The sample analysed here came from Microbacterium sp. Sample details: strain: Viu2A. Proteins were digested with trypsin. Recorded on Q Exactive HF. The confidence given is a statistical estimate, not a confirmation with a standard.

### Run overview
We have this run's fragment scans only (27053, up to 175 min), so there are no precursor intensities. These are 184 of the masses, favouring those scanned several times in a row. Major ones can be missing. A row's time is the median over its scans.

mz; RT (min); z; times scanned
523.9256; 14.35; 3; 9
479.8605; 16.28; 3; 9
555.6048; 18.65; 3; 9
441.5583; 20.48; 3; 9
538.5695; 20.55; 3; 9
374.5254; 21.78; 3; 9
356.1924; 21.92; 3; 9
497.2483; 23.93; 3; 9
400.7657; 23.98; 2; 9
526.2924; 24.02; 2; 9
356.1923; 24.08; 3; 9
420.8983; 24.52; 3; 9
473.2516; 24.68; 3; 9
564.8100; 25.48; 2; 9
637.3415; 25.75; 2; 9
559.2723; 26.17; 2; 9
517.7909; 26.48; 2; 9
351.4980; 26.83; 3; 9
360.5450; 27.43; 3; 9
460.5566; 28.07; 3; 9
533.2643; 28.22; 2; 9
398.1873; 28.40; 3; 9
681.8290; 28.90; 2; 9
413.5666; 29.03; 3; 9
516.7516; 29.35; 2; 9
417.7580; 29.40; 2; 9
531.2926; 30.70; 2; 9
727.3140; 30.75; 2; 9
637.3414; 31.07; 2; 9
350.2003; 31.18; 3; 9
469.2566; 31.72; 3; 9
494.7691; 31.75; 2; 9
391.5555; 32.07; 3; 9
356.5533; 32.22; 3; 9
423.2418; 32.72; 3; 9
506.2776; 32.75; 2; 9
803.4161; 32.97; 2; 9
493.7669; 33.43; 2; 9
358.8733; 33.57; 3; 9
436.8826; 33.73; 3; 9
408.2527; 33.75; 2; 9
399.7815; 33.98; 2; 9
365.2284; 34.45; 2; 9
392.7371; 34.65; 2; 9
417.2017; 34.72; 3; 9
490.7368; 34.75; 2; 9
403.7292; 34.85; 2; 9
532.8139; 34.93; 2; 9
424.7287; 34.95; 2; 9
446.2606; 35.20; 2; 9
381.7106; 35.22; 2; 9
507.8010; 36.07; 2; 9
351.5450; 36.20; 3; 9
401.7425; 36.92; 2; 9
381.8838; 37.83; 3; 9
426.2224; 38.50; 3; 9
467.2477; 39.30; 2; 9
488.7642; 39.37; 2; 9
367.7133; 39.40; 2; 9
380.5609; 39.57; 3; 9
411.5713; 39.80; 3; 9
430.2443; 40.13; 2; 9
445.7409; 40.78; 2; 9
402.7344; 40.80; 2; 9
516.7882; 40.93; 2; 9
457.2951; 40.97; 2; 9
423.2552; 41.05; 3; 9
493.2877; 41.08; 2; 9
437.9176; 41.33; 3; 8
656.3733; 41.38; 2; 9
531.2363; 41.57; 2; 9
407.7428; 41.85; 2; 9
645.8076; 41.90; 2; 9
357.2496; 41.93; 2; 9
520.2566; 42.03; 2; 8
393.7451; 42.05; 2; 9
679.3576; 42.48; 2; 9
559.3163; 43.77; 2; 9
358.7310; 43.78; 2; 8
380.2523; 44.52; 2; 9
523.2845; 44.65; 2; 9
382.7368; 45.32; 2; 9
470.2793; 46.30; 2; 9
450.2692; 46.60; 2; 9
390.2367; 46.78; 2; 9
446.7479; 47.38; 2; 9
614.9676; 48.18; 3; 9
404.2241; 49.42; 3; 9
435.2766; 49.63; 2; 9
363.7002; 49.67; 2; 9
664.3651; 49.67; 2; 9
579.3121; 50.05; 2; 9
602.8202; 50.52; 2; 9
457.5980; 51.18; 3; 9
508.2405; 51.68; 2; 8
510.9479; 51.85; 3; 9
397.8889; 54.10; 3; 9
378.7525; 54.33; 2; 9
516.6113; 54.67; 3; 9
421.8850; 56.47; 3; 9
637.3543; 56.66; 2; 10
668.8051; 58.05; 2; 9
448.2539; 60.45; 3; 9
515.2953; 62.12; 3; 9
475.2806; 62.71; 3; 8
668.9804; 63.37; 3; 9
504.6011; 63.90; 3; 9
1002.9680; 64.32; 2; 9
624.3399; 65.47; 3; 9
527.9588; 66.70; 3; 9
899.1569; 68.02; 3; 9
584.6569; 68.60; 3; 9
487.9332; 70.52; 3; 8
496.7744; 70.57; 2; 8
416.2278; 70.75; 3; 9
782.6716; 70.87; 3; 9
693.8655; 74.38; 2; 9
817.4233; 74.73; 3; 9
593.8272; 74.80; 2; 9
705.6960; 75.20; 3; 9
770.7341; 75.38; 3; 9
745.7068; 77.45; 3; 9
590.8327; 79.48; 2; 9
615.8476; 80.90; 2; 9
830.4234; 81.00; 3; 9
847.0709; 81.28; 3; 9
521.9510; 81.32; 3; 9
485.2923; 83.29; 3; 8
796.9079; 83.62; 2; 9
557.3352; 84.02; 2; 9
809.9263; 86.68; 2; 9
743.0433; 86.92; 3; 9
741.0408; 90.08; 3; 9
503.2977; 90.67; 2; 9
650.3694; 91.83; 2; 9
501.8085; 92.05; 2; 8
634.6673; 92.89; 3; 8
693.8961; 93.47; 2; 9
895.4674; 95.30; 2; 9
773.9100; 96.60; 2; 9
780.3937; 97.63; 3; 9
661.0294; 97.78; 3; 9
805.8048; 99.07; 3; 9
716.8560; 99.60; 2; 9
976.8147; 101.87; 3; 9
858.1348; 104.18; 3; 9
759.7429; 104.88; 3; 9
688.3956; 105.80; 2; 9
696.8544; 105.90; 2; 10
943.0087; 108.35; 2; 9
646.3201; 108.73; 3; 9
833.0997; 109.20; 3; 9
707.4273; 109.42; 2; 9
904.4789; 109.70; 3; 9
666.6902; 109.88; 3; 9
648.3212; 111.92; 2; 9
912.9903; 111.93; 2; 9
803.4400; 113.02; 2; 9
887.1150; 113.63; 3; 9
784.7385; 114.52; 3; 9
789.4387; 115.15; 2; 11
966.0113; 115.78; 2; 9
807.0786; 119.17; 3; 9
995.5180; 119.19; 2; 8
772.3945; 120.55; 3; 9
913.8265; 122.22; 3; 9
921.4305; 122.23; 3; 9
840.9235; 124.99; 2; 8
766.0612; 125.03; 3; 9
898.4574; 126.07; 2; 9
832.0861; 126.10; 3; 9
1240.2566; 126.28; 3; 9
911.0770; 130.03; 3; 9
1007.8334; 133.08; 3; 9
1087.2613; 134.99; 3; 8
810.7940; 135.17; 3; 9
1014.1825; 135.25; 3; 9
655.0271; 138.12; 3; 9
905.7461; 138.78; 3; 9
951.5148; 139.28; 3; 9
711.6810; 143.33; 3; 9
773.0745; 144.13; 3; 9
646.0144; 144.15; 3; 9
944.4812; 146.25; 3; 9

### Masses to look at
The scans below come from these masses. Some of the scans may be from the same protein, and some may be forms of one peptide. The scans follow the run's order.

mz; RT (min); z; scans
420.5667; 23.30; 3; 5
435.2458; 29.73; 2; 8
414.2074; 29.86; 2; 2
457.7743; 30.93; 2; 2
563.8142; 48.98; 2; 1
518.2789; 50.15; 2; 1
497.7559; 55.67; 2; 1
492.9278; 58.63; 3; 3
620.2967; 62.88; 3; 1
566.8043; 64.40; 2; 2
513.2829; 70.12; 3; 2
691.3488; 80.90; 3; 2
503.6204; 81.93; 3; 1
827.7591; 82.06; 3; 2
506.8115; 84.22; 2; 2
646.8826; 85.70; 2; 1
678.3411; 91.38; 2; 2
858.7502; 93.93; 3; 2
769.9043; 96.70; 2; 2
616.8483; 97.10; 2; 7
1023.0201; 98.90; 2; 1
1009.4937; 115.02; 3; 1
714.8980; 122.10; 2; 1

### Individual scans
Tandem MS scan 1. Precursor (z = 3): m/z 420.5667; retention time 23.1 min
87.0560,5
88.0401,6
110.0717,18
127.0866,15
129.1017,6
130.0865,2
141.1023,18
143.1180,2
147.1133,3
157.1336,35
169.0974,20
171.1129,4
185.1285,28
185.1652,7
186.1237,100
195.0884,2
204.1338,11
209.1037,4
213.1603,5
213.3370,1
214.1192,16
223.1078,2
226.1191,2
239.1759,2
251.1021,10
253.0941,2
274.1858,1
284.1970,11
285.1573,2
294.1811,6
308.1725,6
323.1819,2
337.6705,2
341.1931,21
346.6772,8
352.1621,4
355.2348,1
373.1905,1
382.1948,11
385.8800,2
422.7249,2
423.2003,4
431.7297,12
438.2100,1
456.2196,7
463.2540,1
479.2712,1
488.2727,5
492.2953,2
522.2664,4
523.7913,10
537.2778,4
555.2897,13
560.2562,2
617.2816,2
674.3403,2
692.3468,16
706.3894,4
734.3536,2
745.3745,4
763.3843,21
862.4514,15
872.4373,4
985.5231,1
Sequence: NVAIVAHVDHGK
ID confidence: confident, 99%
Close rivals: nothing close
From: Translational GTPase TypA (typA, A0ACD4B2Q7, Microbacterium maritypicum)
Fragment ions:
147.1133: y1
204.1338: y2
341.1931: y3
456.2196: y4
555.2897: y5
692.3468: y6
346.6772: y6²⁺
763.3843: y7
382.1948: y7²⁺
862.4514: y8
431.7297: y8²⁺
488.2727: y9²⁺
523.7913: y10²⁺
214.1192: b2
285.1573: b3
129.1017: y1-H2O
130.0865: y1-NH3
323.1819: y3-H2O
438.2100: y4-H2O
537.2778: y5-H2O
674.3403: y6-H2O
337.6705: y6-H2O²⁺
745.3745: y7-H2O
373.1905: y7-H2O²⁺
422.7249: y8-H2O²⁺
479.2712: y9-H2O²⁺
87.0560: a1
186.1237: a2
143.1180: int(VA-CO)
157.1336: int(AI-CO)
171.1129: int(VA)
185.1285: int(AI)
185.1652: int(IV-CO)
195.0884: int(HG)
209.1037: int(AH)
213.1603: int(IV)
253.0941: int(DH)
284.1970: int(VAI)
308.1725: int(VAH)
352.1621: int(HVD)
355.2348: int(AIVA)
423.2003: int(AHVD)
88.0401: immonium D
110.0717: immonium H

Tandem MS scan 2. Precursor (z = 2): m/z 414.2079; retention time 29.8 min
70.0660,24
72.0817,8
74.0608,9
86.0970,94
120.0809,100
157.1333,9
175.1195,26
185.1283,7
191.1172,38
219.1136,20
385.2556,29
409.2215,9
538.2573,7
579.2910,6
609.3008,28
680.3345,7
Sequence: FAAEYAR
ID confidence: confident, 99%
Close rivals: nothing close
From: Phosphate acetyltransferase (F6W70_03485, A0AAD3X389, Microbacterium maritypicum)
Fragment ions:
175.1195: y1
409.2215: y3
609.3008: y5
680.3345: y6
219.1136: b2
191.1172: a2
120.0809: immonium F

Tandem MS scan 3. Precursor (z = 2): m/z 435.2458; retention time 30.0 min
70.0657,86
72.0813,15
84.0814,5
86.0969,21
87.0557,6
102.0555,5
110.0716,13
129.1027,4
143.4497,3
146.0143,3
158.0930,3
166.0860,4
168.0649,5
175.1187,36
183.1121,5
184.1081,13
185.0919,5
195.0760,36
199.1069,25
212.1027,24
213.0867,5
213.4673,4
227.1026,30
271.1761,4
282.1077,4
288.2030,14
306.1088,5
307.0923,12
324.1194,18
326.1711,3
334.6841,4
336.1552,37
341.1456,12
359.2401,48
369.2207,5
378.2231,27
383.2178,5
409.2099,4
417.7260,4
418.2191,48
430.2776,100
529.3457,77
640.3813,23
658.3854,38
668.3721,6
Sequence: NPEVAAIR
ID confidence: confident, 99%
Close rivals: nothing close
From: Lsr2 family protein (F6W70_04125, A0AAD3ZZ37, Microbacterium maritypicum)
Fragment ions:
175.1187: y1
288.2030: y2
359.2401: y3
430.2776: y4
529.3457: y5
658.3854: y6
378.2231: y7²⁺
212.1027: b2
341.1456: b3
158.0930: y1-NH3
271.1761: y2-NH3
640.3813: y6-H2O
369.2207: y7-H2O²⁺
195.0760: b2-NH3
324.1194: b3-NH3
87.0557: a1
184.1081: a2
199.1069: int(PE-CO)
227.1026: int(PE)
326.1711: int(PEV)
70.0657: immonium P
72.0813: immonium V
86.0969: immonium L/I
102.0555: immonium E

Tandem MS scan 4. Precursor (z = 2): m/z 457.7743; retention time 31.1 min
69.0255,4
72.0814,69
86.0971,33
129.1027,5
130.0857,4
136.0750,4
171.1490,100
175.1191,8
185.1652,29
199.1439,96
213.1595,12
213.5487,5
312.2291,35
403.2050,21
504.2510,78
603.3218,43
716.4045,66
Sequence: VVLVTGGNR
ID confidence: confident, 99%
Close rivals: nothing close
From: Beta-ketoacyl-ACP reductase (NMQ05_08155, A0ACD4BAD6, Microbacterium maritypicum)
Fragment ions:
175.1191: y1
403.2050: y4
504.2510: y5
603.3218: y6
716.4045: y7
199.1439: b2
312.2291: b3
171.1490: a2
185.1652: int(VL-CO)
213.1595: int(VL)
72.0814: immonium V
86.0971: immonium L/I

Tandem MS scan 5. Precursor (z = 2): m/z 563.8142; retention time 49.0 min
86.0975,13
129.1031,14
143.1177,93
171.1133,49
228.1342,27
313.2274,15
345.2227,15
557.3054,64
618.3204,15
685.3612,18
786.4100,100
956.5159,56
Sequence: AVGLTQPDIGR
ID confidence: possible, 50%
Close rivals: AVGITQPDIGR [possible, 50%]
I/L variants: identical fragment masses.
From: Mandelate racemase/muconate lactonizing enzyme family protein (NMQ05_06040, A0ACD4B9G3, Microbacterium maritypicum)
Fragment ions (first sequence):
345.2227: y3
557.3054: y5
685.3612: y6
786.4100: y7
956.5159: y9
171.1133: b2
228.1342: b3
143.1177: a2
86.0975: immonium L/I

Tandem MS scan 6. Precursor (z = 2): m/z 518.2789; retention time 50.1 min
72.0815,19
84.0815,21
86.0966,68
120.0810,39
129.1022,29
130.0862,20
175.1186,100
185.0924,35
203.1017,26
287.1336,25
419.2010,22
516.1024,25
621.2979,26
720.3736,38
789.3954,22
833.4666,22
Sequence: TTLVDAM(ox)LR
ID confidence: confident, 99%
Close rivals: nothing close
From: Translational GTPase TypA (typA, A0ACD4B2Q7, Microbacterium maritypicum)
Fragment ions:
175.1186: y1
621.2979: y5
720.3736: y6
833.4666: y7
203.1017: b2
185.0924: b2-H2O
72.0815: immonium V
86.0966: immonium L/I

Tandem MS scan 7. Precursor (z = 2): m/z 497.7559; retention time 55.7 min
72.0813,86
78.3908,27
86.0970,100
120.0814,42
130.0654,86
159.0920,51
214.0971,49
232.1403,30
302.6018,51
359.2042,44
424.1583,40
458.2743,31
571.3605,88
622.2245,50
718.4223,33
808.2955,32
Sequence: M(ox)EFIVPSR
ID confidence: confident, 99%
Close rivals: nothing close
From: Translational GTPase TypA (typA, A0ACD4B2Q7, Microbacterium maritypicum)
Fragment ions:
359.2042: y3
458.2743: y4
571.3605: y5
718.4223: y6
424.1583: b3
72.0813: immonium V
86.0970: immonium L/I
120.0814: immonium F

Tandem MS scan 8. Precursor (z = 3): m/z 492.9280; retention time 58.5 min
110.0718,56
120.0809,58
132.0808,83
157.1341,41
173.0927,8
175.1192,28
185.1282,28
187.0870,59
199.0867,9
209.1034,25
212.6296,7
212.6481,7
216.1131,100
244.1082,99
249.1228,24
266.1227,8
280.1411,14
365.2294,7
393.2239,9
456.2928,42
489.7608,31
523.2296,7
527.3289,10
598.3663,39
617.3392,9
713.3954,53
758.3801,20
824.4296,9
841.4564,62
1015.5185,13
Sequence: GWLAAHQDAAPALR
ID confidence: confident, 99%
Close rivals: nothing close
From: Aminopeptidase N (pepN, A0AAD4A065, Microbacterium maritypicum)
Fragment ions:
175.1192: y1
456.2928: y4
527.3289: y5
598.3663: y6
713.3954: y7
841.4564: y8
489.7608: y9²⁺
617.3392: y12²⁺
244.1082: b2
824.4296: y8-NH3
216.1131: a2
157.1341: int(LA-CO)
185.1282: int(LA)
209.1034: int(AH)
266.1227: int(HQ)
280.1411: int(AAH)
393.2239: int(LAAH)
110.0718: immonium H

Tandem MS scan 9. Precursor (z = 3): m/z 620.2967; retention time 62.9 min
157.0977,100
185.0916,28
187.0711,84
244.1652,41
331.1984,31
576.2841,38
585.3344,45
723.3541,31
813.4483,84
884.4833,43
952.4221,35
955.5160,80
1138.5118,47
Sequence: SPNSVHVSVDNFMNSPK
ID confidence: probable, 90%
Close rivals: nothing close
From: PTS system mannitol-specific EIICB component (mtlA, A0A4Y4B3I4, Microbacterium maritypicum)
Fragment ions:
244.1652: y2
331.1984: y3
576.2841: y5
723.3541: y6
952.4221: y8
1138.5118: y10
185.0916: b2
157.0977: a2

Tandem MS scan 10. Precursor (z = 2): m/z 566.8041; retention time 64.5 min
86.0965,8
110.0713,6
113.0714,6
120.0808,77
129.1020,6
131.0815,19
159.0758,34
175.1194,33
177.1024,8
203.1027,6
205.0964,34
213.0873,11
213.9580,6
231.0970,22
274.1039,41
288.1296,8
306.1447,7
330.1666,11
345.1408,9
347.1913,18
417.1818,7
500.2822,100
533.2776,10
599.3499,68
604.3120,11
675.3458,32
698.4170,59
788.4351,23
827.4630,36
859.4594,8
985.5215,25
Sequence: FGTEVVPLDR
ID confidence: confident, 99%
Close rivals: nothing close
From: Sn-glycerol-3-phosphate ABC transporter ATP-binding protein UgpC (ugpC, A0ACD4B422, Microbacterium maritypicum)
Fragment ions:
175.1194: y1
500.2822: y4
599.3499: y5
698.4170: y6
827.4630: y7
985.5215: y9
205.0964: b2
306.1447: b3
288.1296: b3-H2O
417.1818: b4-H2O
177.1024: a2
203.1027: int(TE-CO)
213.0873: int(TE-H2O)
231.0970: int(TE)
330.1666: int(TEV)
86.0965: immonium L/I
120.0808: immonium F
Further peaks fit a co-eluting peptide: TGDALAAWAEK (2+, m/z 566.78): b2 159.0758, b3 274.1039, b4 345.1408, y3 347.1913, y5 604.3120, y6 675.3458

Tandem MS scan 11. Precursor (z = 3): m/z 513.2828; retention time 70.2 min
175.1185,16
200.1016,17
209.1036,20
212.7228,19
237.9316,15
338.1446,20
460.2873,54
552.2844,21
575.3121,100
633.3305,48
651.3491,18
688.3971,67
Sequence: AHELTVAQLDTALR
ID confidence: confident, 99%
Close rivals: nothing close
From: Dihydrolipoamide acetyltransferase component of pyruvate dehydrogenase complex (F6W70_14760, A0AAD3ZYM6, Microbacterium maritypicum)
Fragment ions:
175.1185: y1
460.2873: y4
575.3121: y5
688.3971: y6
209.1036: b2
338.1446: b3
552.2844: b5
651.3491: b6
633.3305: b6-H2O
200.1016: int(AQ)

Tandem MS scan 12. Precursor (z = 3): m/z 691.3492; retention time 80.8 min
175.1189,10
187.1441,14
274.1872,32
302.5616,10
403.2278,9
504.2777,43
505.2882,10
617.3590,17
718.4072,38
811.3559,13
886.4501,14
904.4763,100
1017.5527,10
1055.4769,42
Sequence: LDGASHTEPFLGETLTEVR
ID confidence: confident, 99%
Close rivals: nothing close
From: GNAT family N-acetyltransferase (F6W70_01710, A0AAD3ZYN5, Microbacterium maritypicum)
Fragment ions:
175.1189: y1
274.1872: y2
403.2278: y3
504.2777: y4
617.3590: y5
718.4072: y6
904.4763: y8
1017.5527: y9
811.3559: b8
1055.4769: b10
886.4501: y8-H2O

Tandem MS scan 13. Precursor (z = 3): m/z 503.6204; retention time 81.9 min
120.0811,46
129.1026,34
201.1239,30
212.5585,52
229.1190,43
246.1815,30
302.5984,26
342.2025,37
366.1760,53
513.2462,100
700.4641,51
Sequence: VEHFPAQDLLIVK
ID confidence: probable, 90%
Close rivals: nothing close
From: Ribosome maturation factor RimM (rimM, A0ACD4B1K8, Microbacterium maritypicum)
Fragment ions:
246.1815: y2
700.4641: y6
229.1190: b2
366.1760: b3
513.2462: b4
129.1026: y1-H2O
201.1239: a2
342.2025: int(DLL)
120.0811: immonium F

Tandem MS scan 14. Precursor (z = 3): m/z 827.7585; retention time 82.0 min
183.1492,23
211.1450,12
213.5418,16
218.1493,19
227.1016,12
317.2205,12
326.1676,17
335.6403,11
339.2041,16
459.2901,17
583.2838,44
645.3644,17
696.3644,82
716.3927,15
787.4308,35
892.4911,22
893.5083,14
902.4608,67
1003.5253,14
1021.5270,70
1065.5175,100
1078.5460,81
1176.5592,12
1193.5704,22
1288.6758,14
Sequence: ERAPELPVEGPIQYDAAADAAVAK
ID confidence: confident, 99%
Close rivals: nothing close
From: Phosphate acetyltransferase (F6W70_03485, A0AAD3X389, Microbacterium maritypicum)
Fragment ions:
218.1493: y2
317.2205: y3
459.2901: y5
645.3644: y7
716.3927: y8
787.4308: y9
902.4608: y10
1065.5175: y11
1193.5704: y12
583.2838: b5
696.3644: b6
892.4911: b8
1021.5270: b9
1078.5460: b10
1288.6758: b12
1176.5592: y12-NH3
1003.5253: b9-H2O
183.1492: int(LP-CO)
211.1450: int(LP)
227.1016: int(PE)
326.1676: int(PVE)
339.2041: int(PIQ)

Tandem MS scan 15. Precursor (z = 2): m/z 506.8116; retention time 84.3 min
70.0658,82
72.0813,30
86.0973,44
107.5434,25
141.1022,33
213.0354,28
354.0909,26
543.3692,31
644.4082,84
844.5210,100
Sequence: APSLTALLAR
ID confidence: probable, 90%
Close rivals: nothing close
From: Dihydrolipoamide acetyltransferase component of pyruvate dehydrogenase complex (F6W70_14760, A0AAD3ZYM6, Microbacterium maritypicum)
Fragment ions:
543.3692: y5
644.4082: y6
844.5210: y8
141.1022: a2
70.0658: immonium P
86.0973: immonium L/I

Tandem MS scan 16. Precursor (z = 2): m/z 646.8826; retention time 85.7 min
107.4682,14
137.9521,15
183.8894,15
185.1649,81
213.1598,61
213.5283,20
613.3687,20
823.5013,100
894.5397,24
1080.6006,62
Sequence: VLADAPLPELVR
ID confidence: probable, 90%
Close rivals: nothing close
From: ABC transporter ATP-binding protein (NMQ05_13590, A0ACD4B3V4, Microbacterium maritypicum)
Fragment ions:
613.3687: y5
823.5013: y7
894.5397: y8
1080.6006: y10
213.1598: b2
185.1649: a2

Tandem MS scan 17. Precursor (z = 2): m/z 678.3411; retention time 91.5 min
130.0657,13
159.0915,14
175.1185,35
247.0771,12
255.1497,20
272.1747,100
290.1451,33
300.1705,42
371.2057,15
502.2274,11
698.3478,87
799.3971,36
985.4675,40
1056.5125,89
Sequence: WIAWTPVPDDR
ID confidence: confident, 99%
Close rivals: nothing close
From: ABC transporter substrate-binding protein (NMQ05_07610, A0ACD4BA90, Microbacterium maritypicum)
Fragment ions:
175.1185: y1
290.1451: y2
502.2274: y4
698.3478: y6
799.3971: y7
985.4675: y8
1056.5125: y9
300.1705: b2
371.2057: b3
272.1747: a2
159.0915: immonium W

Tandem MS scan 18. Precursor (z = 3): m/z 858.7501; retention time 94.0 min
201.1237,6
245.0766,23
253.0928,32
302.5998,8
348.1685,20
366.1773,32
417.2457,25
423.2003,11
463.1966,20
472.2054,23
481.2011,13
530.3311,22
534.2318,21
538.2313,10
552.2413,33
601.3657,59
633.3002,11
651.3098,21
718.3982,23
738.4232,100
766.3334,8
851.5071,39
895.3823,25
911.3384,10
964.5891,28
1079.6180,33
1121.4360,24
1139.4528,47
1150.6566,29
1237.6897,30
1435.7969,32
Sequence: EVHDAVDEEDPTSADLLHAIIER
ID confidence: confident, 99%
Close rivals: nothing close
From: DNA starvation/stationary phase protection protein (F6W70_05315, A0AAD3X3Y5, Microbacterium maritypicum)
Fragment ions:
417.2457: y3
530.3311: y4
601.3657: y5
738.4232: y6
851.5071: y7
964.5891: y8
1079.6180: y9
1150.6566: y10
1237.6897: y11
1435.7969: y13
718.3982: y13²⁺
366.1773: b3
481.2011: b4
552.2413: b5
651.3098: b6
766.3334: b7
895.3823: b8
1139.4528: b10
348.1685: b3-H2O
463.1966: b4-H2O
534.2318: b5-H2O
633.3002: b6-H2O
1121.4360: b10-H2O
201.1237: a2
245.0766: int(DE)
253.0928: int(HD)
423.2003: int(VHDA)
472.2054: int(PTSAD)

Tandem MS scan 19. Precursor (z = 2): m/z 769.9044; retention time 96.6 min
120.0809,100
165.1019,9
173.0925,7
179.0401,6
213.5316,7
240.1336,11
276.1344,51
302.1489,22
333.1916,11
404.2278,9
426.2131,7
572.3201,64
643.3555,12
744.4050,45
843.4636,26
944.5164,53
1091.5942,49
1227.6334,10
Sequence: ATFQFTVTAPAAWK
ID confidence: confident, 99%
Close rivals: nothing close
From: Aminopeptidase N (pepN, A0AAD4A065, Microbacterium maritypicum)
Fragment ions:
333.1916: y2
404.2278: y3
572.3201: y5
643.3555: y6
744.4050: y7
843.4636: y8
944.5164: y9
1091.5942: y10
173.0925: b2
302.1489: b3-H2O
240.1336: int(APA)
276.1344: int(FQ)
426.2131: int(PAAW)
120.0809: immonium F

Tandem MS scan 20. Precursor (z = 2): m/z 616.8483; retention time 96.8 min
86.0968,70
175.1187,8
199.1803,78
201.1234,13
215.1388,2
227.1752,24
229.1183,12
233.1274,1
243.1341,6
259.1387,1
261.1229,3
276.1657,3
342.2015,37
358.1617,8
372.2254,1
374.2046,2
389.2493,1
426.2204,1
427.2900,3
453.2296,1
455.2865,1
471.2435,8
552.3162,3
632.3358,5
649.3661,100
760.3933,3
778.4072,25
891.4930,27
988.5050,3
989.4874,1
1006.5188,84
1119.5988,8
Sequence: LLDLEPYLTR
ID confidence: confident, 99%
Close rivals: nothing close
From: Sn-glycerol-3-phosphate ABC transporter ATP-binding protein UgpC (ugpC, A0ACD4B422, Microbacterium maritypicum)
Fragment ions:
175.1187: y1
276.1657: y2
389.2493: y3
552.3162: y4
649.3661: y5
778.4072: y6
891.4930: y7
1006.5188: y8
1119.5988: y9
227.1752: b2
342.2015: b3
455.2865: b4
259.1387: y2-NH3
372.2254: y3-NH3
632.3358: y5-NH3
760.3933: y6-H2O
988.5050: y8-H2O
989.4874: y8-NH3
199.1803: a2
427.2900: a4
201.1234: int(LD-CO)
215.1388: int(LT)
229.1183: int(LD)
233.1274: int(PY-CO)
243.1341: int(LE)
261.1229: int(PY)
358.1617: int(DLE)
374.2046: int(PYL)
471.2435: int(LDLE)
86.0968: immonium L/I

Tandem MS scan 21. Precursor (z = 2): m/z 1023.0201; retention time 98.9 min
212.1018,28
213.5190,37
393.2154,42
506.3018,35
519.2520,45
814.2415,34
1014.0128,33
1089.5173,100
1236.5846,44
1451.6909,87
Sequence: QPLALASQFGVIDADAESGR
ID confidence: possible, 60%
Close rivals: nothing close
From: Glucose-1-phosphate adenylyltransferase (glgC, A0ACD4BAA2, Microbacterium maritypicum), if the peptide is right
Fragment ions:
519.2520: y5
1089.5173: y11
1236.5846: y12
1451.6909: y14
393.2154: b4-NH3
506.3018: b5-NH3
1014.0128: precursor-H2O²⁺

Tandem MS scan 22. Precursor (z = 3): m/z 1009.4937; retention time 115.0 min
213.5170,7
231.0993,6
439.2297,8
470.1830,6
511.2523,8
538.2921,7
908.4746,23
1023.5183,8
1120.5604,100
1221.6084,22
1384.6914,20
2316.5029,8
Sequence: AGGPDITVGTGPFELTEYTPDQEIVYTR
ID confidence: probable, 90%
Close rivals: nothing close
From: ABC transporter substrate-binding protein (NMQ05_07610, A0ACD4BA90, Microbacterium maritypicum)
Fragment ions:
439.2297: y3
538.2921: y4
908.4746: y7
1120.5604: y9
1221.6084: y10
1384.6914: y11
511.2523: b6
1023.5183: b12
231.0993: int(TE)

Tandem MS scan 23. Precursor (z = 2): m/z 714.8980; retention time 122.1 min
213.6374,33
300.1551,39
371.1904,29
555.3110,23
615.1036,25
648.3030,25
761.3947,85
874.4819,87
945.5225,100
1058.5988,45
Sequence: GELALAILVENMR
ID confidence: confident, 99%
Close rivals: nothing close
From: Translational GTPase TypA (typA, A0ACD4B2Q7, Microbacterium maritypicum)
Fragment ions:
648.3030: y5
761.3947: y6
874.4819: y7
945.5225: y8
1058.5988: y9
300.1551: b3
371.1904: b4
555.3110: b6

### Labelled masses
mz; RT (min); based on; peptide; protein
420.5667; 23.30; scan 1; NVAIVAHVDHGK; typA
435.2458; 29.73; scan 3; NPEVAAIR; Lsr2 family protein (A0AAD3ZZ37)
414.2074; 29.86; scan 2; FAAEYAR; Phosphate acetyltransferase (A0AAD3X389)
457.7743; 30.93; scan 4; VVLVTGGNR; Beta-ketoacyl-ACP reductase (A0ACD4BAD6)
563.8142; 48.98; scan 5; AVGLTQPDIGR (I or L uncertain); Mandelate racemase/muconate lactonizing enzyme family protein (A0ACD4B9G3)
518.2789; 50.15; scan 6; TTLVDAM(ox)LR; typA
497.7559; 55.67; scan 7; M(ox)EFIVPSR; typA
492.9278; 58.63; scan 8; GWLAAHQDAAPALR; pepN
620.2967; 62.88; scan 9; SPNSVHVSVDNFMNSPK; mtlA
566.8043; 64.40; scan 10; FGTEVVPLDR; ugpC
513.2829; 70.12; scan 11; AHELTVAQLDTALR; Dihydrolipoamide acetyltransferase component of pyruvate dehydrogenase complex (A0AAD3ZYM6)
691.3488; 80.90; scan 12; LDGASHTEPFLGETLTEVR; GNAT family N-acetyltransferase (A0AAD3ZYN5)
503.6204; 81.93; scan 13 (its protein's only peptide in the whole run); VEHFPAQDLLIVK; rimM (rests on one peptide)
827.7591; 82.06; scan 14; ERAPELPVEGPIQYDAAADAAVAK; Phosphate acetyltransferase (A0AAD3X389)
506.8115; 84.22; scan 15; APSLTALLAR; Dihydrolipoamide acetyltransferase component of pyruvate dehydrogenase complex (A0AAD3ZYM6)
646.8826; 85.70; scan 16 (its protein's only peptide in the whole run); VLADAPLPELVR; ABC transporter ATP-binding protein (A0ACD4B3V4) (rests on one peptide)
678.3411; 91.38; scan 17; WIAWTPVPDDR; ABC transporter substrate-binding protein (A0ACD4BA90)
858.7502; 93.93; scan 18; EVHDAVDEEDPTSADLLHAIIER; DNA starvation/stationary phase protection protein (A0AAD3X3Y5)
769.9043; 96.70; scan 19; ATFQFTVTAPAAWK; pepN
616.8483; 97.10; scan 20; LLDLEPYLTR; ugpC
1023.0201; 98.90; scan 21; QPLALASQFGVIDADAESGR (uncertain); glgC, if the peptide is right
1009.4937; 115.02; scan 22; AGGPDITVGTGPFELTEYTPDQEIVYTR; ABC transporter substrate-binding protein (A0ACD4BA90)
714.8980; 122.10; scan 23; GELALAILVENMR; typA

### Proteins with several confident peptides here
- Scans 1, 6, 7 and 23: 4 peptides of Translational GTPase TypA (typA, A0ACD4B2Q7, Microbacterium maritypicum). These scans cover residues 11-31, 389-401 and 466-473 of its 637 residues.
- Scans 2 and 14: 2 peptides of Phosphate acetyltransferase (F6W70_03485, A0AAD3X389, Microbacterium maritypicum). These scans cover residues 458-464 and 604-627 of its 710 residues.
- Scans 8 and 19: 2 peptides of Aminopeptidase N (pepN, A0AAD4A065, Microbacterium maritypicum). These scans cover residues 144-157 and 814-827 of its 850 residues.
- Scans 10 and 20: 2 peptides of Sn-glycerol-3-phosphate ABC transporter ATP-binding protein UgpC (ugpC, A0ACD4B422, Microbacterium maritypicum). These scans cover residues 122-131 and 255-264 of its 367 residues.
- Scans 11 and 15: 2 peptides of Dihydrolipoamide acetyltransferase component of pyruvate dehydrogenase complex (F6W70_14760, A0AAD3ZYM6, Microbacterium maritypicum). These scans cover residues 297-306 and 355-368 of its 473 residues.
- Scans 17 and 22: 2 peptides of ABC transporter substrate-binding protein (NMQ05_07610, A0ACD4BA90, Microbacterium maritypicum). These scans cover residues 195-222 and 387-397 of its 537 residues.